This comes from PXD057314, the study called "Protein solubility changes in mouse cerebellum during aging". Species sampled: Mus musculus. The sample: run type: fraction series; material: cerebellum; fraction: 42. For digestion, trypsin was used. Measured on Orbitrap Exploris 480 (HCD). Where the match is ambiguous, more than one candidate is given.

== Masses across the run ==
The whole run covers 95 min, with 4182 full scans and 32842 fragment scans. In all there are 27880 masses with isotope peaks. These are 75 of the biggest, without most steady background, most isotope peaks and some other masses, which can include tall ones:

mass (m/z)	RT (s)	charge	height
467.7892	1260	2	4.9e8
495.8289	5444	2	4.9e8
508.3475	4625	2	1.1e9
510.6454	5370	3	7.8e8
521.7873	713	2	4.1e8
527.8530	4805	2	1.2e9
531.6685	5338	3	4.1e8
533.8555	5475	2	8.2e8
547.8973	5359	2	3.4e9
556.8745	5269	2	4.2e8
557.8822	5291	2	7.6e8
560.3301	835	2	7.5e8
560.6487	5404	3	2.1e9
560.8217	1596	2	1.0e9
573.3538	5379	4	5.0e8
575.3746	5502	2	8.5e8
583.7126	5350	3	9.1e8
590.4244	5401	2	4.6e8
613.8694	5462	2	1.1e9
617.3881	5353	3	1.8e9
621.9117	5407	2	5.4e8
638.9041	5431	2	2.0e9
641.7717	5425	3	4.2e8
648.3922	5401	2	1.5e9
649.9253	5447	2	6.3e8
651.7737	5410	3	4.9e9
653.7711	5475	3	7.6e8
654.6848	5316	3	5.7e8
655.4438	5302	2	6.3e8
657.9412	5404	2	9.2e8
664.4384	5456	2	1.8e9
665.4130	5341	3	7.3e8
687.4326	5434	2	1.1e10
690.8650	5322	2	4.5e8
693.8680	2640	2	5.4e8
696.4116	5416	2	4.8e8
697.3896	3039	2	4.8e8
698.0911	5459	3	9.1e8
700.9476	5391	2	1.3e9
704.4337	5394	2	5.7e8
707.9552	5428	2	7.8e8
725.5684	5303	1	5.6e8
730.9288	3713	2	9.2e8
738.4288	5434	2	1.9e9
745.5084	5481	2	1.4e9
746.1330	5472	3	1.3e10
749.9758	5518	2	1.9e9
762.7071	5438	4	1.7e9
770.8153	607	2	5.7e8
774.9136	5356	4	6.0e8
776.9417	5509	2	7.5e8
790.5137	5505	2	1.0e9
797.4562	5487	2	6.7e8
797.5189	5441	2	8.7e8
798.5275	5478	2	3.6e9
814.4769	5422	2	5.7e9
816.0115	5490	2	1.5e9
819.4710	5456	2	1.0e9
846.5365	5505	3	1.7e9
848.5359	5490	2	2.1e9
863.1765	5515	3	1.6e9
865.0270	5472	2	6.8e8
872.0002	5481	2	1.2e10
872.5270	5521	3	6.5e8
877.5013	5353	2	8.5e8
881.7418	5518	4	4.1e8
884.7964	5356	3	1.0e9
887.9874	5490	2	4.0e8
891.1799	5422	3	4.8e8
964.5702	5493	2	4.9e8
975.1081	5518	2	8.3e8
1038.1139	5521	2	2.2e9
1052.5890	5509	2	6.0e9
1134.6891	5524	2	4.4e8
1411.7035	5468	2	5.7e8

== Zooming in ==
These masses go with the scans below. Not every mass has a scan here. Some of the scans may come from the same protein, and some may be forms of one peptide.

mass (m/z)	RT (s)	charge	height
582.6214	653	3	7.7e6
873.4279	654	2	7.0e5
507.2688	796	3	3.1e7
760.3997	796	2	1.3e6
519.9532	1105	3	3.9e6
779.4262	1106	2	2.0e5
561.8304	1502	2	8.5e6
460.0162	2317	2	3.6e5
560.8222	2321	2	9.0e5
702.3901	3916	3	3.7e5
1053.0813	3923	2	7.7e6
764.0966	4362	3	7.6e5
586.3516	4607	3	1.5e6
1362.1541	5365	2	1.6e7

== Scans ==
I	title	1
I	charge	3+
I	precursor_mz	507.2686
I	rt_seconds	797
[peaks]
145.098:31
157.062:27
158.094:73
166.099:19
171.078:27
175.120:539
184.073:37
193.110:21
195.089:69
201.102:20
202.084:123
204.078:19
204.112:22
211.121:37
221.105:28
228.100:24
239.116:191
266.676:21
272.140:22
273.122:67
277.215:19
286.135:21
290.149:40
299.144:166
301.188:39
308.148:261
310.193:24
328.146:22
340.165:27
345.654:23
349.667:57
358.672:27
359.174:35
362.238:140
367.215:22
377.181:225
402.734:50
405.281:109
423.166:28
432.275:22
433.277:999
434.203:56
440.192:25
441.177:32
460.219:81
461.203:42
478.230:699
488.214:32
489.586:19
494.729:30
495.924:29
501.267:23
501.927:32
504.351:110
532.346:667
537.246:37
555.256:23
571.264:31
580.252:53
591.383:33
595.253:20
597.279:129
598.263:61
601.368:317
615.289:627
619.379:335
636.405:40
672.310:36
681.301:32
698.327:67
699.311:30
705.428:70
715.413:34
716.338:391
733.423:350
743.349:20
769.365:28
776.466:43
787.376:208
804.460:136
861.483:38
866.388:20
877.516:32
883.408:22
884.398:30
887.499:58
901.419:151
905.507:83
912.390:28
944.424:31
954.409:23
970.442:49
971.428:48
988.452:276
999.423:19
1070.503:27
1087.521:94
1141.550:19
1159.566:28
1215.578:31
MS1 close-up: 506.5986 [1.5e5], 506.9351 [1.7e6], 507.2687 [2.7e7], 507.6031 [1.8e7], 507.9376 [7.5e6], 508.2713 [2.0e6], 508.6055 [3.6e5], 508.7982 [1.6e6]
Marked peaks:
175.120 y1
290.149 y2
377.181 y3
478.230 y4
615.289 y5
308.148 y5++
716.338 y6
358.672 y6++
787.376 y7
901.419 y8
988.452 y9
494.729 y9++
1087.521 y10
362.238 b1
433.277 b2
532.346 b3
619.379 b4
733.423 b5
804.460 b6
905.507 b7
158.094 y1-NH3
272.140 y2-H2O
273.122 y2-NH3
359.174 y3-H2O
460.219 y4-H2O
461.203 y4-NH3
597.279 y5-H2O
598.263 y5-NH3
299.144 y5-H2O++
698.327 y6-H2O
699.311 y6-NH3
349.667 y6-H2O++
769.365 y7-H2O
883.408 y8-H2O
884.398 y8-NH3
970.442 y9-H2O
971.428 y9-NH3
1070.503 y10-NH3
571.264 y11-NH3++
601.368 b4-H2O
715.413 b5-H2O
887.499 b7-H2O
405.281 a2
504.351 a3
591.383 a4
705.428 a5
776.466 a6
877.516 a7
501.267 precursor-H2O+++
184.073 int. SN-H2O
202.084 int. SN
211.121 int. TH-CO
221.105 int. TH-H2O
239.116 int. TH
340.165 int. THT
441.177 int. HTSD
Leading candidate: [TMTpro]-GAVSNATHTSDR (0.99)
Source protein: Breast cancer anti-estrogen resistance protein 1 (Bcar1, Q61140)

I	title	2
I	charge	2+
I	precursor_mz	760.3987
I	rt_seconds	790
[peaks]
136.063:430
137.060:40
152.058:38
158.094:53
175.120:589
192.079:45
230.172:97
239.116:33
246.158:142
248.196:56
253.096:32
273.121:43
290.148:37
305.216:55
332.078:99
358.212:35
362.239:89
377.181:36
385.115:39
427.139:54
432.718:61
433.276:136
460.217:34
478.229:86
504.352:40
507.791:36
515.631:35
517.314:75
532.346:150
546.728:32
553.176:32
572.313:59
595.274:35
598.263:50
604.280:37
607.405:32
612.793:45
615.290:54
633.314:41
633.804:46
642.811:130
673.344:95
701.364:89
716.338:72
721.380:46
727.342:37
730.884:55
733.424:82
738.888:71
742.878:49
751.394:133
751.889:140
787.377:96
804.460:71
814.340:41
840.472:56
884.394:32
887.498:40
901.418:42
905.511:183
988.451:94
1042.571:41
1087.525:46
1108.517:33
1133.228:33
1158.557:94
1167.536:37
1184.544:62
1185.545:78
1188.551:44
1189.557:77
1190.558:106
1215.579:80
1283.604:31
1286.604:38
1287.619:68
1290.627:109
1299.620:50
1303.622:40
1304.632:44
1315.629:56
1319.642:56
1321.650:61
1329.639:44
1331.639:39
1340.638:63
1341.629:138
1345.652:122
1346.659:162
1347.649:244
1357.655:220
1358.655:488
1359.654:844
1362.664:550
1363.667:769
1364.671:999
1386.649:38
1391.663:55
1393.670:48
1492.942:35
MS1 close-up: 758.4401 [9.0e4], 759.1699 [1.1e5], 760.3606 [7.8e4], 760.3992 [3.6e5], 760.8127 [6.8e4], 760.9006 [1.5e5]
The same neutral mass as scan 1, in a different charge state and at about the same time. Recurring here: scan 1's y3, y4, y5, y6, y7, y8, y9 and y10.
Marked peaks:
175.120 y1
290.148 y2
377.181 y3
478.229 y4
615.290 y5
716.338 y6
787.377 y7
901.418 y8
988.451 y9
1087.525 y10
1158.557 y11
362.239 b1
433.276 b2
532.346 b3
733.424 b5
804.460 b6
905.511 b7
1042.571 b8
572.313 b9++
673.344 b11++
158.094 y1-NH3
273.121 y2-NH3
460.217 y4-H2O
598.263 y5-NH3
884.394 y8-NH3
887.498 b7-H2O
504.352 a3
751.394 precursor-H2O++
751.889 precursor-NH3++
305.216 cleaved tag
Leading candidate: [TMTpro]-GAVSNATHTSDR (0.99)
Source protein: Breast cancer anti-estrogen resistance protein 1 (Bcar1, Q61140)

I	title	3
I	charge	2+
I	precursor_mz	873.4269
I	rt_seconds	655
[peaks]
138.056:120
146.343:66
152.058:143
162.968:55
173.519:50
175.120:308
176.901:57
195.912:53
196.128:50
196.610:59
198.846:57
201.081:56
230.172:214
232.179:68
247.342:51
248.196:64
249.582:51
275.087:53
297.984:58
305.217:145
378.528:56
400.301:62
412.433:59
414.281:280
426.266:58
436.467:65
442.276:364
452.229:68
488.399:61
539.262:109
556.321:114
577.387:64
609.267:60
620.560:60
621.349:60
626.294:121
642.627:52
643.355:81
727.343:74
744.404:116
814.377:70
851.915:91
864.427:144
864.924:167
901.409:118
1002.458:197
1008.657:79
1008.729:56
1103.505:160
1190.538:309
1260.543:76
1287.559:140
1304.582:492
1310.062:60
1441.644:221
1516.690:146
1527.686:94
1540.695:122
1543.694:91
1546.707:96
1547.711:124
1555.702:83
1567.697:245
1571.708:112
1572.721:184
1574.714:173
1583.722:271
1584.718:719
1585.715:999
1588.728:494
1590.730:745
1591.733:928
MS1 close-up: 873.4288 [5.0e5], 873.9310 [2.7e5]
Marked peaks:
175.120 y1
452.229 y4
539.262 y5
626.294 y6
727.343 y7
814.377 y8
901.409 y9
1002.458 y10
1103.505 y11
1190.538 y12
1304.582 y13
442.276 b1
556.321 b2
643.355 b3
744.404 b4
609.267 y6-NH3
1287.559 y13-NH3
414.281 a1
864.427 precursor-H2O++
864.924 precursor-NH3++
305.217 cleaved tag
Leading candidate: [TMTpro]-HNSTTSSTSSGGYR (0.99)
Source protein: Abl interactor 1 (Abi1, Q8CBW3)

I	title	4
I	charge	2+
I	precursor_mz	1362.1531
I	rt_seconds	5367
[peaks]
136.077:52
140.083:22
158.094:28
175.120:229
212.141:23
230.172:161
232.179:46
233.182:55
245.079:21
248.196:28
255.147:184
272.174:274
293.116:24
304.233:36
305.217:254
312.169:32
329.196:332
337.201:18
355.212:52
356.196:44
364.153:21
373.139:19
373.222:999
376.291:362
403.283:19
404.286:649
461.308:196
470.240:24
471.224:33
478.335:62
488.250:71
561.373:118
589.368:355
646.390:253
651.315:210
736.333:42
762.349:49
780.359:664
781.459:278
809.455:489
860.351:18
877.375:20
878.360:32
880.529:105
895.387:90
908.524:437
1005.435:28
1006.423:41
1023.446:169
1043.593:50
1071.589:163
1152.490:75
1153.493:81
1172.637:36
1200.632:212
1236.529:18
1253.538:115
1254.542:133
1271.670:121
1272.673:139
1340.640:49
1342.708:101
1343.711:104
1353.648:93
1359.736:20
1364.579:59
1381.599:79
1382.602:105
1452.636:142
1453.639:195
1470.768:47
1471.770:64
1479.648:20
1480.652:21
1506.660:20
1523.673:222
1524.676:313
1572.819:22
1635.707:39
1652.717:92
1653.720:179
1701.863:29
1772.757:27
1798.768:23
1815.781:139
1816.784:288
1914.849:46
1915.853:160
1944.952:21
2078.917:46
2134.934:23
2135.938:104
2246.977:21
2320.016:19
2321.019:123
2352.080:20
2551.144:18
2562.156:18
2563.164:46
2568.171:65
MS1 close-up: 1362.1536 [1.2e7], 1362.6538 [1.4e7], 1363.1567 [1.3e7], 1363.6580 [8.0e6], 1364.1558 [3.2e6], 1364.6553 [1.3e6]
Marked peaks:
175.120 y1
272.174 y2
373.222 y3
488.250 y4
651.315 y5
780.359 y6
895.387 y7
1023.446 y8
1152.490 y9
1253.538 y10
1381.599 y11
1452.636 y12
1523.673 y13
1652.717 y14
1815.781 y15
1914.849 y16
2134.934 y18
2320.016 y20
404.286 b1
461.308 b2
589.368 b3
646.390 b4
809.455 b5
908.524 b6
1071.589 b7
1200.632 b8
1271.670 b9
1342.708 b10
1470.768 b11
158.094 y1-NH3
255.147 y2-NH3
355.212 y3-H2O
356.196 y3-NH3
470.240 y4-H2O
471.224 y4-NH3
877.375 y7-H2O
878.360 y7-NH3
1005.435 y8-H2O
1006.423 y8-NH3
1364.579 y11-NH3
1506.660 y13-NH3
1798.768 y15-NH3
376.291 a1
561.373 a3
781.459 a5
880.529 a6
1043.593 a7
1172.637 a8
1353.648 precursor-NH3++
245.079 int. DE
293.116 int. YE
364.153 int. YEA
373.139 int. EQD
136.077 immonium Y
305.217 cleaved tag
1153.493 y9 M+1
1254.542 y10 M+1
1272.673 b9 M+1
1343.711 b10 M+1
1382.602 y11 M+1
1453.639 y12 M+1
1471.770 b11 M+1
1524.676 y13 M+1
1653.720 y14 M+1
1816.784 y15 M+1
Leading candidate: [TMTpro]-VGQGYVYEAAQTEQDEYDTPR (0.99)
Source protein: Breast cancer anti-estrogen resistance protein 1 (Bcar1, Q61140)

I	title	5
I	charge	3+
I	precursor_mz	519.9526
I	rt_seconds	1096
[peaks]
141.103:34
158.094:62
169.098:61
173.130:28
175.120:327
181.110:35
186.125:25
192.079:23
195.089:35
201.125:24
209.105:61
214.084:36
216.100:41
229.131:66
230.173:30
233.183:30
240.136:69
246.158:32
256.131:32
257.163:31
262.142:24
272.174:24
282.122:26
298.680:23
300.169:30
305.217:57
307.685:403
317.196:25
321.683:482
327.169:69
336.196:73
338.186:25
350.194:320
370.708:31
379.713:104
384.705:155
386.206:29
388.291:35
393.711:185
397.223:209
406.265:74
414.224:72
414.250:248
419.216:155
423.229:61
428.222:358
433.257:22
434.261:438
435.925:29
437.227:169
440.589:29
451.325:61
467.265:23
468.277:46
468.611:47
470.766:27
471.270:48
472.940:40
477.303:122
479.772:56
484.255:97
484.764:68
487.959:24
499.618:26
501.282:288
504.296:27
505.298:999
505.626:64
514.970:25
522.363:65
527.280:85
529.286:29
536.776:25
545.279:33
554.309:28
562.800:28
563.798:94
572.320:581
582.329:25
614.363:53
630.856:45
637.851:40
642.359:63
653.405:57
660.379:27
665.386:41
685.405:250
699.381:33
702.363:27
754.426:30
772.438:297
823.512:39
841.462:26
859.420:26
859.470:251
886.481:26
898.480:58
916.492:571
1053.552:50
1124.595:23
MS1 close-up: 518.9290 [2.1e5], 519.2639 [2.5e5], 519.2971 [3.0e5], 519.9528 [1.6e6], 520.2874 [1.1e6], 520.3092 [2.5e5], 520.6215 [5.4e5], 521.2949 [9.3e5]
Marked peaks:
175.120 y1
246.158 y2
317.196 y3
414.250 y4
501.282 y5
572.320 y6
685.405 y7
772.438 y8
859.470 y9
916.492 y10
1053.552 y11
527.280 y11++
1124.595 y12
562.800 y12++
434.261 b1
505.298 b2
642.359 b3
321.683 b3++
699.381 b4
350.194 b4++
393.711 b5++
437.227 b6++
529.286 b8++
158.094 y1-NH3
229.131 y2-NH3
300.169 y3-NH3
397.223 y4-NH3
484.255 y5-NH3
554.309 y6-H2O
754.426 y8-H2O
841.462 y9-H2O
898.480 y10-H2O
384.705 b5-H2O++
428.222 b6-H2O++
484.764 b7-H2O++
563.798 b9-H2O++
406.265 a1
477.303 a2
614.363 a3
141.103 int. PA-CO
169.098 int. PA
173.130 int. SL-CO
181.110 int. AH-CO
195.089 int. HG
201.125 int. SL
209.105 int. AH
240.136 int. PAA
256.131 int. ASP
282.122 int. HGS
327.169 int. ASPA
305.217 cleaved tag
Leading candidate: [TMTpro]-EAHGSSLASPAAR (0.99)
Source protein: Ras GTPase-activating protein 4 (Rasa4, Q6PFQ7)

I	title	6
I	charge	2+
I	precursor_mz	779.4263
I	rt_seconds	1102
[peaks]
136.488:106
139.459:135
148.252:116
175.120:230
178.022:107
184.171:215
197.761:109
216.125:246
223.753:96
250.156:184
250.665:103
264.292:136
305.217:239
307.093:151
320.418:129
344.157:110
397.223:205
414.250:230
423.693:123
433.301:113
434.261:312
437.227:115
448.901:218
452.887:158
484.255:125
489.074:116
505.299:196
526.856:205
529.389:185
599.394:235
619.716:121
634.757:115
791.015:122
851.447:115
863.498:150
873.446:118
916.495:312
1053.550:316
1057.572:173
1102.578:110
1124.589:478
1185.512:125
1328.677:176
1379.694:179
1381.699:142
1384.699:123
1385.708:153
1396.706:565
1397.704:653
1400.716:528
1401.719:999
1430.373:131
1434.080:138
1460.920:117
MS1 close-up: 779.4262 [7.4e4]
The same neutral mass as scan 5, in a different charge state and at about the same time. Recurring here: that scan's b1, b2, b6++, y1, y4, y10, y11 and y12.
Marked peaks:
175.120 y1
414.250 y4
916.495 y10
1053.550 y11
1124.589 y12
434.261 b1
505.299 b2
873.446 b6
437.227 b6++
1057.572 b8
397.223 y4-NH3
484.255 y5-NH3
305.217 cleaved tag
Leading candidate: [TMTpro]-EAHGSSLASPAAR (0.99)
Source protein: Ras GTPase-activating protein 4 (Rasa4, Q6PFQ7)

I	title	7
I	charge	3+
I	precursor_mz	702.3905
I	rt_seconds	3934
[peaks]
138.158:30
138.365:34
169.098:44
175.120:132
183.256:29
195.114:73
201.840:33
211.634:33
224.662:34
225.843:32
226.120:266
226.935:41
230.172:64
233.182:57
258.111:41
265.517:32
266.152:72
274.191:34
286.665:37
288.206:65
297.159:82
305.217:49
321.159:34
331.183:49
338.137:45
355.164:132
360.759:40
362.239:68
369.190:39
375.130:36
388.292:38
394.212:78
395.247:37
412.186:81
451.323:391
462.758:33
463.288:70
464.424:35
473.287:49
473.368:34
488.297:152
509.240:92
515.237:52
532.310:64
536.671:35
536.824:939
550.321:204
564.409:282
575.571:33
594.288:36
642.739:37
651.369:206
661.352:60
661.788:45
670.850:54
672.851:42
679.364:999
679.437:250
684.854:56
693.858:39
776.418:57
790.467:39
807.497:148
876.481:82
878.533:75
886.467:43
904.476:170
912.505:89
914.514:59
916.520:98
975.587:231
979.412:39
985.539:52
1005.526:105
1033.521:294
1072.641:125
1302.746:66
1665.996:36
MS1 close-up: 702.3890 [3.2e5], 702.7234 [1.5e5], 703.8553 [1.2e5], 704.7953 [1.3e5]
Marked peaks:
451.323 y1
564.409 y2
679.437 y3
807.497 y4
878.533 y5
975.587 y6
488.297 y6++
1072.641 y7
536.824 y7++
362.239 b1
463.288 b2
550.321 b3
679.364 b4
776.418 b5
904.476 b6
1033.521 b7
274.191 y2-NH3++
790.467 y4-NH3
395.247 y4-H2O++
532.310 b3-H2O
661.352 b4-H2O
886.467 b6-H2O
651.369 a4
876.481 a6
1005.526 a7
169.098 int. PA
195.114 int. PP
226.120 int. PQ
258.111 int. QE
266.152 int. PPA
297.159 int. PAQ
355.164 int. EPQ
394.212 int. PPAQ
412.186 int. PAQD
509.240 int. PPAQD
305.217 cleaved tag
Leading candidate: [TMTpro]-GTSEPQEPPAQDLK[TMTpro] (0.99)
Source protein: Breast cancer anti-estrogen resistance protein 1 (Bcar1, Q61140)

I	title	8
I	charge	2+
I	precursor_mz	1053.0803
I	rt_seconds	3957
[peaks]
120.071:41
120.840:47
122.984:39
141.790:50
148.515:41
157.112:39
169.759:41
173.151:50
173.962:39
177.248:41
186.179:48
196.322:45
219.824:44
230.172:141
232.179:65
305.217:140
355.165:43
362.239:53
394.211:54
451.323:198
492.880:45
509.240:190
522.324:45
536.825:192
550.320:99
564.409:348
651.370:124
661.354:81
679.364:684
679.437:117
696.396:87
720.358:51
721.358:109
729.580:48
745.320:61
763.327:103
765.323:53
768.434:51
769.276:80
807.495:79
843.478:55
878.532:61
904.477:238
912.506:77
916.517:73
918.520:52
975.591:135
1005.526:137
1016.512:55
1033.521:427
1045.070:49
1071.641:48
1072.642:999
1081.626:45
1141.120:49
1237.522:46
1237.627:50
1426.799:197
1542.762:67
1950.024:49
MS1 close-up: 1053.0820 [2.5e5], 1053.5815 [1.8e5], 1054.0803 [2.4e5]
The same neutral mass as scan 7, in a different charge state and at about the same time. The peaks in common include scan 7's y1, y2, y3, y4, y5, y6, y7 and y7++.
Marked peaks:
451.323 y1
564.409 y2
679.437 y3
807.495 y4
878.532 y5
975.591 y6
1072.642 y7
536.825 y7++
1426.799 y10
362.239 b1
550.320 b3
679.364 b4
904.477 b6
1033.521 b7
661.354 b4-H2O
522.324 a3
651.370 a4
1005.526 a7
355.165 int. EPQ
394.211 int. PPAQ
509.240 int. PPAQD
305.217 cleaved tag
Leading candidate: [TMTpro]-GTSEPQEPPAQDLK[TMTpro] (0.99)
Source protein: Breast cancer anti-estrogen resistance protein 1 (Bcar1, Q61140)

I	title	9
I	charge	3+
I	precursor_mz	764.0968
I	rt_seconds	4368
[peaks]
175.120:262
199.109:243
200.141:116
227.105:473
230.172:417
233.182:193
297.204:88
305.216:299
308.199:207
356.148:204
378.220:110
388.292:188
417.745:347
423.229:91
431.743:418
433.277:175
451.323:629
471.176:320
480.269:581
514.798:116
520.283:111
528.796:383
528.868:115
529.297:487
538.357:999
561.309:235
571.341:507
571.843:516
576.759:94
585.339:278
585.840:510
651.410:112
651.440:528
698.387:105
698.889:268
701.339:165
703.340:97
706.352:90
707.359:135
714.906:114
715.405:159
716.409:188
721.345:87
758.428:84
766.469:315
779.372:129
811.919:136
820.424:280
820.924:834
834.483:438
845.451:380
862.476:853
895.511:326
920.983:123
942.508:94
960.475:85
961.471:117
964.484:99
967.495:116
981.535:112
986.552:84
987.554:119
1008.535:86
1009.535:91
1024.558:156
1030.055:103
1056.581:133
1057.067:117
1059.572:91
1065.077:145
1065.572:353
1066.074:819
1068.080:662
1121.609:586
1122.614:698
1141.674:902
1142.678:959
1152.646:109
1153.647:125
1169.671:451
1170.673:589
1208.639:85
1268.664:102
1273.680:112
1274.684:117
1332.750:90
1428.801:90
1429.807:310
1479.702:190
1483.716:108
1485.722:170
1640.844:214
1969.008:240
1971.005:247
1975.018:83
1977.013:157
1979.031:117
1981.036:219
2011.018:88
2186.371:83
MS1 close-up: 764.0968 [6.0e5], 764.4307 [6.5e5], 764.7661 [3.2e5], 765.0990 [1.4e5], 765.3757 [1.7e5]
Marked peaks:
451.323 y1
538.357 y2
651.440 y3
766.469 y4
895.511 y5
1024.558 y6
1121.609 y7
561.309 y7++
1428.801 y10
714.906 y10++
433.277 b1
862.476 b5
431.743 b5++
480.269 b6++
1056.581 b7
528.796 b7++
1169.671 b8
585.339 b8++
698.387 b10++
820.424 b12++
716.409 b4-NH3
845.451 b5-NH3
423.229 b5-NH3++
942.508 b6-NH3
520.283 b7-NH3++
1152.646 b8-NH3
834.483 a5
1141.674 a8
758.428 precursor-NH3+++
308.199 int. PPL
356.148 int. PEE
471.176 int. PEED
305.216 cleaved tag
529.297 b7++ M+1
715.405 y10++ M+1
1122.614 y7 M+1
1142.678 a8 M+1
1153.647 b8-NH3 M+1
1170.673 b8 M+1
Leading candidate: [TMTpro]-QSRGEPPLPEEDLSK[TMTpro] (0.99)
Source protein: Eukaryotic translation initiation factor 3 subunit H (Eif3h, Q91WK2)

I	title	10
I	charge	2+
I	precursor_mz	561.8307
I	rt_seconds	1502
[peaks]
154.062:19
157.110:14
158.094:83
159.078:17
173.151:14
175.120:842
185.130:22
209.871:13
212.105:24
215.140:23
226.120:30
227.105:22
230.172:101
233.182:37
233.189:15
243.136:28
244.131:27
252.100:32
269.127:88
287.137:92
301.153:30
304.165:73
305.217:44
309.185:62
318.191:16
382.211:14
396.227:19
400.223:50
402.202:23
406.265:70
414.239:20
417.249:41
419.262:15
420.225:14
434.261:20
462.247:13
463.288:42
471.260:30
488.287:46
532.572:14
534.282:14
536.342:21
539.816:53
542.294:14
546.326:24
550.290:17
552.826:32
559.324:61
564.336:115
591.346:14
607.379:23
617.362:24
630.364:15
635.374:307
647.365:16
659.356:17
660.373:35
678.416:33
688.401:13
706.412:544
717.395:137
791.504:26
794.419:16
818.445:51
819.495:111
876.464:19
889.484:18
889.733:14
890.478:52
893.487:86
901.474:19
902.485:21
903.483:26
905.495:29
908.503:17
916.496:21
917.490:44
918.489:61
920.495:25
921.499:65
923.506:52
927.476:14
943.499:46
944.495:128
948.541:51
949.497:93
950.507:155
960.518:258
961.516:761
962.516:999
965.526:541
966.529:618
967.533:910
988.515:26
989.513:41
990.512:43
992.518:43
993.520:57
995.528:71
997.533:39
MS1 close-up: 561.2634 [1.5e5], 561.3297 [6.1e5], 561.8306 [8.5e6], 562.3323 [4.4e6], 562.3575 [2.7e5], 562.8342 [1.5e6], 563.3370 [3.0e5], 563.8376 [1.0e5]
Marked peaks:
175.120 y1
304.165 y2
417.249 y3
488.287 y4
559.324 y5
660.373 y6
717.395 y7
406.265 b1
463.288 b2
564.336 b3
635.374 b4
706.412 b5
819.495 b6
948.541 b7
157.110 y1-H2O
158.094 y1-NH3
287.137 y2-NH3
400.223 y3-NH3
471.260 y4-NH3
542.294 y5-NH3
546.326 b3-H2O
617.362 b4-H2O
688.401 b5-H2O
536.342 a3
607.379 a4
678.416 a5
791.504 a6
552.826 precursor-H2O++
226.120 int. TAA-H2O
244.131 int. TAA
301.153 int. GTAA
305.217 cleaved tag
Leading candidate: [TMTpro]-TGTAAIER (0.99)
Source protein: RELT-like protein 2 (Rell2, Q8BRJ3)

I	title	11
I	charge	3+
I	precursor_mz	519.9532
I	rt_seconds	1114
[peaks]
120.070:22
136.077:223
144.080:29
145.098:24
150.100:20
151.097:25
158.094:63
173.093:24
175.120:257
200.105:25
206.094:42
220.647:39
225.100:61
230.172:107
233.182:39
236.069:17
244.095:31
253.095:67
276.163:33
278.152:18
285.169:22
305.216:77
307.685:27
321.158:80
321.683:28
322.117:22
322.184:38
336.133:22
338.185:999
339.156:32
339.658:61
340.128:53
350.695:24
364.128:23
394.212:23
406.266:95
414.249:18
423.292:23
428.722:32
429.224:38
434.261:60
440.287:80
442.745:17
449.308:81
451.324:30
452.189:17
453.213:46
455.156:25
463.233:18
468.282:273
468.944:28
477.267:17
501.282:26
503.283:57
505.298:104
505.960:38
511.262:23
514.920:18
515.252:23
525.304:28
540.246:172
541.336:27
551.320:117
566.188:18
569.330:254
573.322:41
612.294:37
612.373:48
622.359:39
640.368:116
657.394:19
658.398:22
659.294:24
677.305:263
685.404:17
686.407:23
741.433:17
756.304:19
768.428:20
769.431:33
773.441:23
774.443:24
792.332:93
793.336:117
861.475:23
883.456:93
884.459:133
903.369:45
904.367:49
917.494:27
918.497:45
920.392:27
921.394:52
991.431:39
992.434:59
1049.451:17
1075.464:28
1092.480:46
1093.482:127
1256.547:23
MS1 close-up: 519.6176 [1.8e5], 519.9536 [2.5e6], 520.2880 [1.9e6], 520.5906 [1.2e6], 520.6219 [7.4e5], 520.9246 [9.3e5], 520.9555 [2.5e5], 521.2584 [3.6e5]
The same neutral mass as scan 6, in a different charge state and at about the same time. Recurring here: scan 6's b1, b2, y1 and y4.
Marked peaks:
175.120 y1
414.249 y4
501.282 y5
685.404 y7
434.261 b1
505.298 b2
321.683 b3++
158.094 y1-NH3
278.152 y6-NH3++
406.266 a1
305.216 cleaved tag
Leading candidate: [TMTpro]-EAHGSSLASPAAR (0.90)
Source protein: Ras GTPase-activating protein 4 (Rasa4, Q6PFQ7)
Further peaks fit a co-eluting peptide: [TMTpro]-YTAQDHSDYR/3 at m/z 520.59, with y2 338.185, y3 453.213, y4 540.246, b2 569.330, b3 640.368, y5 677.305, b4 768.428, y6 792.332, b5 883.456, y7 920.392, y8 991.431, y9 1092.480

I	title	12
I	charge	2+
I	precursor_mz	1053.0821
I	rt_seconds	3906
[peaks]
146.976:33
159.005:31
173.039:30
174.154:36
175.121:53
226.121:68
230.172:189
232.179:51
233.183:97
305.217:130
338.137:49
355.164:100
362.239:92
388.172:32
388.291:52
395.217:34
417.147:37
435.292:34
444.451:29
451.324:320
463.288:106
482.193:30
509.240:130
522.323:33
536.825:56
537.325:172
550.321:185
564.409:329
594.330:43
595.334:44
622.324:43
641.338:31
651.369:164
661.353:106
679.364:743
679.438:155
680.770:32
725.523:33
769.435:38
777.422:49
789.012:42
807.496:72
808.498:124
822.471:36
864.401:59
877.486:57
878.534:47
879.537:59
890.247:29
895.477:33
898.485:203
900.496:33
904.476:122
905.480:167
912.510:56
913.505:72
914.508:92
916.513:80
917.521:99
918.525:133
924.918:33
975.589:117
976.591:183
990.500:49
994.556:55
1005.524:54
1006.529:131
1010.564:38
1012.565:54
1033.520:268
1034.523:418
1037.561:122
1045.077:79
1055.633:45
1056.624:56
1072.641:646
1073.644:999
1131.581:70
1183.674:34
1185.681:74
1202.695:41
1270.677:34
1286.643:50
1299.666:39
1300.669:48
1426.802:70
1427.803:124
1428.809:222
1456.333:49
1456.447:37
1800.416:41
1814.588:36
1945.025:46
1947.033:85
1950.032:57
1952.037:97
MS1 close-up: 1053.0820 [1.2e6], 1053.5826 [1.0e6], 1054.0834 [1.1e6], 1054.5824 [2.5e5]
Same neutral mass as scan 7, in a different charge state and at about the same time. Shared peaks include scan 7's y1, y2, y3, y4, y5, y6, y7 and y7++.
Marked peaks:
451.324 y1
564.409 y2
679.438 y3
807.496 y4
878.534 y5
975.589 y6
1072.641 y7
536.825 y7++
1426.802 y10
362.239 b1
463.288 b2
550.321 b3
679.364 b4
904.476 b6
1033.520 b7
1183.674 y8-H2O
661.353 b4-H2O
435.292 a2
522.323 a3
651.369 a4
1005.524 a7
355.164 int. EPQ
509.240 int. PPAQD
622.324 int. PPAQDL
305.217 cleaved tag
Leading candidate: [TMTpro]-GTSEPQEPPAQDLK[TMTpro] (0.99)
Source protein: Breast cancer anti-estrogen resistance protein 1 (Bcar1, Q61140)

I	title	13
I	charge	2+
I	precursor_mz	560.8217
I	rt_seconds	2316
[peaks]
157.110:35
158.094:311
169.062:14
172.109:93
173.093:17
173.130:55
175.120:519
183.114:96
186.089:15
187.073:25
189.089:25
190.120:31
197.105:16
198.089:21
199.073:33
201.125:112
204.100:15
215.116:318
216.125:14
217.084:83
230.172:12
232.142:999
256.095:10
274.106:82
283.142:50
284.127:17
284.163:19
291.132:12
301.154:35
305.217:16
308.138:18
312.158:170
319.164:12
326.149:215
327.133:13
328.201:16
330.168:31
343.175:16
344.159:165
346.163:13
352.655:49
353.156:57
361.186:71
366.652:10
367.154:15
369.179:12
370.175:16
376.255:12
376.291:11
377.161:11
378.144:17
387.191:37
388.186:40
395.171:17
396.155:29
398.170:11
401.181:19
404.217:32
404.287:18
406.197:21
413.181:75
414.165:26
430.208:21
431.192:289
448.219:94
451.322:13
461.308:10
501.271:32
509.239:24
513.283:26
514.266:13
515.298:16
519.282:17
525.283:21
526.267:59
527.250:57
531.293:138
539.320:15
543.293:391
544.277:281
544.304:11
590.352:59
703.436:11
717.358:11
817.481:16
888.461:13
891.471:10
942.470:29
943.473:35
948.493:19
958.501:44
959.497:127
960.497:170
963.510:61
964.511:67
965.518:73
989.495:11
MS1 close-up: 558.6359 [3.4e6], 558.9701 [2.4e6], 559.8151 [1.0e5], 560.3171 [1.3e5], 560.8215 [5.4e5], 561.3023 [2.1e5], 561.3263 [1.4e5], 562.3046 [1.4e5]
Marked peaks:
175.120 y1
531.293 y4
717.358 y6
404.287 b1
461.308 b2
590.352 b3
703.436 b4
817.481 b5
157.110 y1-H2O
158.094 y1-NH3
401.181 y3-NH3
513.283 y4-H2O
514.266 y4-NH3
376.291 a1
305.217 cleaved tag
Leading candidate: [TMTpro]-VGELNER (0.99)
Source protein: TBC1 domain family member 2B (Tbc1d2b, Q3U0J8)

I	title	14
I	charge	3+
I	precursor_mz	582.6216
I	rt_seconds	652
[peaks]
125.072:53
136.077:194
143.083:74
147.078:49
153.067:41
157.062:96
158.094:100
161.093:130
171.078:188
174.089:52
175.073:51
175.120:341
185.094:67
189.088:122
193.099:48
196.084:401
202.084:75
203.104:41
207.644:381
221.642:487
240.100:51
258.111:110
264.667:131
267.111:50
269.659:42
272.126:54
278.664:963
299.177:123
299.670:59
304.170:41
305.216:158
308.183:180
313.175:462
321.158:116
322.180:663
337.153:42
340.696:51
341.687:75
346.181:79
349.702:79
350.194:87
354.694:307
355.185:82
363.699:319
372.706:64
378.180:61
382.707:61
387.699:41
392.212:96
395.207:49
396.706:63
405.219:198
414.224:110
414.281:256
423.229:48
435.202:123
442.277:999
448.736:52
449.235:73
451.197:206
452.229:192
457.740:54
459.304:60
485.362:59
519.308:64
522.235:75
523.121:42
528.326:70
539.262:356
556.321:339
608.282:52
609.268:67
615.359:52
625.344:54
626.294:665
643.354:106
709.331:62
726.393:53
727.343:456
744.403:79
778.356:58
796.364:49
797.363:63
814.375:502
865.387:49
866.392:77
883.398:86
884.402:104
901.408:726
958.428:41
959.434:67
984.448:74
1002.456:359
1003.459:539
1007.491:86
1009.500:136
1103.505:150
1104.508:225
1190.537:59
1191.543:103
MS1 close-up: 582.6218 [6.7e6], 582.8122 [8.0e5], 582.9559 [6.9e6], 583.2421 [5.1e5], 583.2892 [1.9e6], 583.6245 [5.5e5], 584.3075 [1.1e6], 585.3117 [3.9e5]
Same neutral mass as scan 3, at another charge and at about the same time. Recurring here: that scan's y5, y6, y7, y8, y9, y10, y11 and y12.
Marked peaks:
175.120 y1
395.207 y3
452.229 y4
539.262 y5
626.294 y6
727.343 y7
814.375 y8
901.408 y9
1002.456 y10
1103.505 y11
1190.537 y12
442.277 b1
221.642 b1++
556.321 b2
278.664 b2++
643.354 b3
322.180 b3++
744.403 b4
372.706 b4++
423.229 b5++
158.094 y1-NH3
321.158 y2-NH3
378.180 y3-NH3
435.202 y4-NH3
522.235 y5-NH3
608.282 y6-H2O
609.268 y6-NH3
709.331 y7-H2O
796.364 y8-H2O
883.398 y9-H2O
984.448 y10-H2O
269.659 b2-H2O++
625.344 b3-H2O
313.175 b3-H2O++
726.393 b4-H2O
363.699 b4-H2O++
414.224 b5-H2O++
457.740 b6-H2O++
414.281 a1
528.326 a2
615.359 a3
147.078 int. SS-CO
157.062 int. SS-H2O
161.093 int. ST-CO
171.078 int. ST-H2O
174.089 int. NS-CO
175.073 int. SS
185.094 int. TT-H2O
189.088 int. ST
202.084 int. NS
203.104 int. TT
136.077 immonium Y
305.216 cleaved tag
Leading candidate: [TMTpro]-HNSTTSSTSSGGYR (0.99)
Source protein: Abl interactor 1 (Abi1, Q8CBW3)

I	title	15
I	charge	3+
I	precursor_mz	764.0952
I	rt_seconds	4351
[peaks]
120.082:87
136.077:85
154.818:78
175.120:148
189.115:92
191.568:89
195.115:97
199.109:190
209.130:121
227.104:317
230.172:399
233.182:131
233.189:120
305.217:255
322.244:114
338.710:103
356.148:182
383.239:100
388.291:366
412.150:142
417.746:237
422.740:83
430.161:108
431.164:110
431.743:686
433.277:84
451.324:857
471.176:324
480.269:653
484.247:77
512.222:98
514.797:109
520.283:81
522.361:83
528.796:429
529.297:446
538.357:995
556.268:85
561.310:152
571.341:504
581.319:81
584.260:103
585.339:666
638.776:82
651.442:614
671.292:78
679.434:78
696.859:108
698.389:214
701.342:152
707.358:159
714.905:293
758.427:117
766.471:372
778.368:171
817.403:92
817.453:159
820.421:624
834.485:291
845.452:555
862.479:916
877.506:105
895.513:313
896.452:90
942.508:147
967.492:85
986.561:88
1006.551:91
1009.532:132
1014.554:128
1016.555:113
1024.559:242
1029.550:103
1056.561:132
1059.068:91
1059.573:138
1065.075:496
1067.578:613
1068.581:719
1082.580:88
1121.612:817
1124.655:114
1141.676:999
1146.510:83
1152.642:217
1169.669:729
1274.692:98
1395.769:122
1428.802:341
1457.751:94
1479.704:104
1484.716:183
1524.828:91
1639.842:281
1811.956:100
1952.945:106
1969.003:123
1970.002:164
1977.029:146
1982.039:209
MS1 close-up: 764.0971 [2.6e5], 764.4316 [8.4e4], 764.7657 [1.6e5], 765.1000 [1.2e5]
The same precursor as scan 9 and at about the same time. Shared peaks include scan 9's y3, y4, y5, y6, y7, y7++, y10 and y10++.
Marked peaks:
451.324 y1
538.357 y2
651.442 y3
766.471 y4
895.513 y5
1024.559 y6
1121.612 y7
561.310 y7++
1428.802 y10
714.905 y10++
433.277 b1
338.710 b3++
862.479 b5
431.743 b5++
480.269 b6++
528.796 b7++
1169.669 b8
585.339 b8++
1395.769 b10
698.389 b10++
1639.842 b12
820.421 b12++
877.506 y5-H2O
1006.551 y6-H2O
845.452 b5-NH3
422.740 b5-H2O++
942.508 b6-NH3
520.283 b7-NH3++
1152.642 b8-NH3
834.485 a5
1141.676 a8
758.427 precursor-NH3+++
195.115 int. PP
199.109 int. EP-CO
227.104 int. EP
356.148 int. PEE
471.176 int. PEED
584.260 int. PEEDL
671.292 int. PEEDLS
305.217 cleaved tag
529.297 b7++ M+1
Leading candidate: [TMTpro]-QSRGEPPLPEEDLSK[TMTpro] (0.99)
Source protein: Eukaryotic translation initiation factor 3 subunit H (Eif3h, Q91WK2)

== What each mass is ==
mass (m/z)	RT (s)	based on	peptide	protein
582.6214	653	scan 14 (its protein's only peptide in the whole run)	[TMTpro]-HNSTTSSTSSGGYR	Abi1 (rests on one peptide)
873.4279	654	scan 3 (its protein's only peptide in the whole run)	[TMTpro]-HNSTTSSTSSGGYR	Abi1 (rests on one peptide)
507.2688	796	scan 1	[TMTpro]-GAVSNATHTSDR	Bcar1
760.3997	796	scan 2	[TMTpro]-GAVSNATHTSDR	Bcar1
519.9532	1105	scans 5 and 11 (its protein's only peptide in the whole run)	[TMTpro]-EAHGSSLASPAAR	Rasa4 (rests on one peptide)
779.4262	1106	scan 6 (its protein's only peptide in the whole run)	[TMTpro]-EAHGSSLASPAAR	Rasa4 (rests on one peptide)
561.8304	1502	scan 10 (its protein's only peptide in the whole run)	[TMTpro]-TGTAAIER	Rell2 (rests on one peptide)
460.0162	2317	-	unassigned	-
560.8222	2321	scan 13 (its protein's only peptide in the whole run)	[TMTpro]-VGELNER	Tbc1d2b (rests on one peptide)
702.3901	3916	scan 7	[TMTpro]-GTSEPQEPPAQDLK[TMTpro]	Bcar1
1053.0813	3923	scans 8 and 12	[TMTpro]-GTSEPQEPPAQDLK[TMTpro]	Bcar1
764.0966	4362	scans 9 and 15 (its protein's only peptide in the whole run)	[TMTpro]-QSRGEPPLPEEDLSK[TMTpro]	Eif3h (rests on one peptide)
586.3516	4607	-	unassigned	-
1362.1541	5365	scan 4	[TMTpro]-VGQGYVYEAAQTEQDEYDTPR	Bcar1

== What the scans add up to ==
- Scans 1, 2, 4, 7, 8 and 12: 3 peptides of Breast cancer anti-estrogen resistance protein 1 (Bcar1, Q61140). These scans cover residues 222-242, 496-509 and 528-539 of its 874 residues.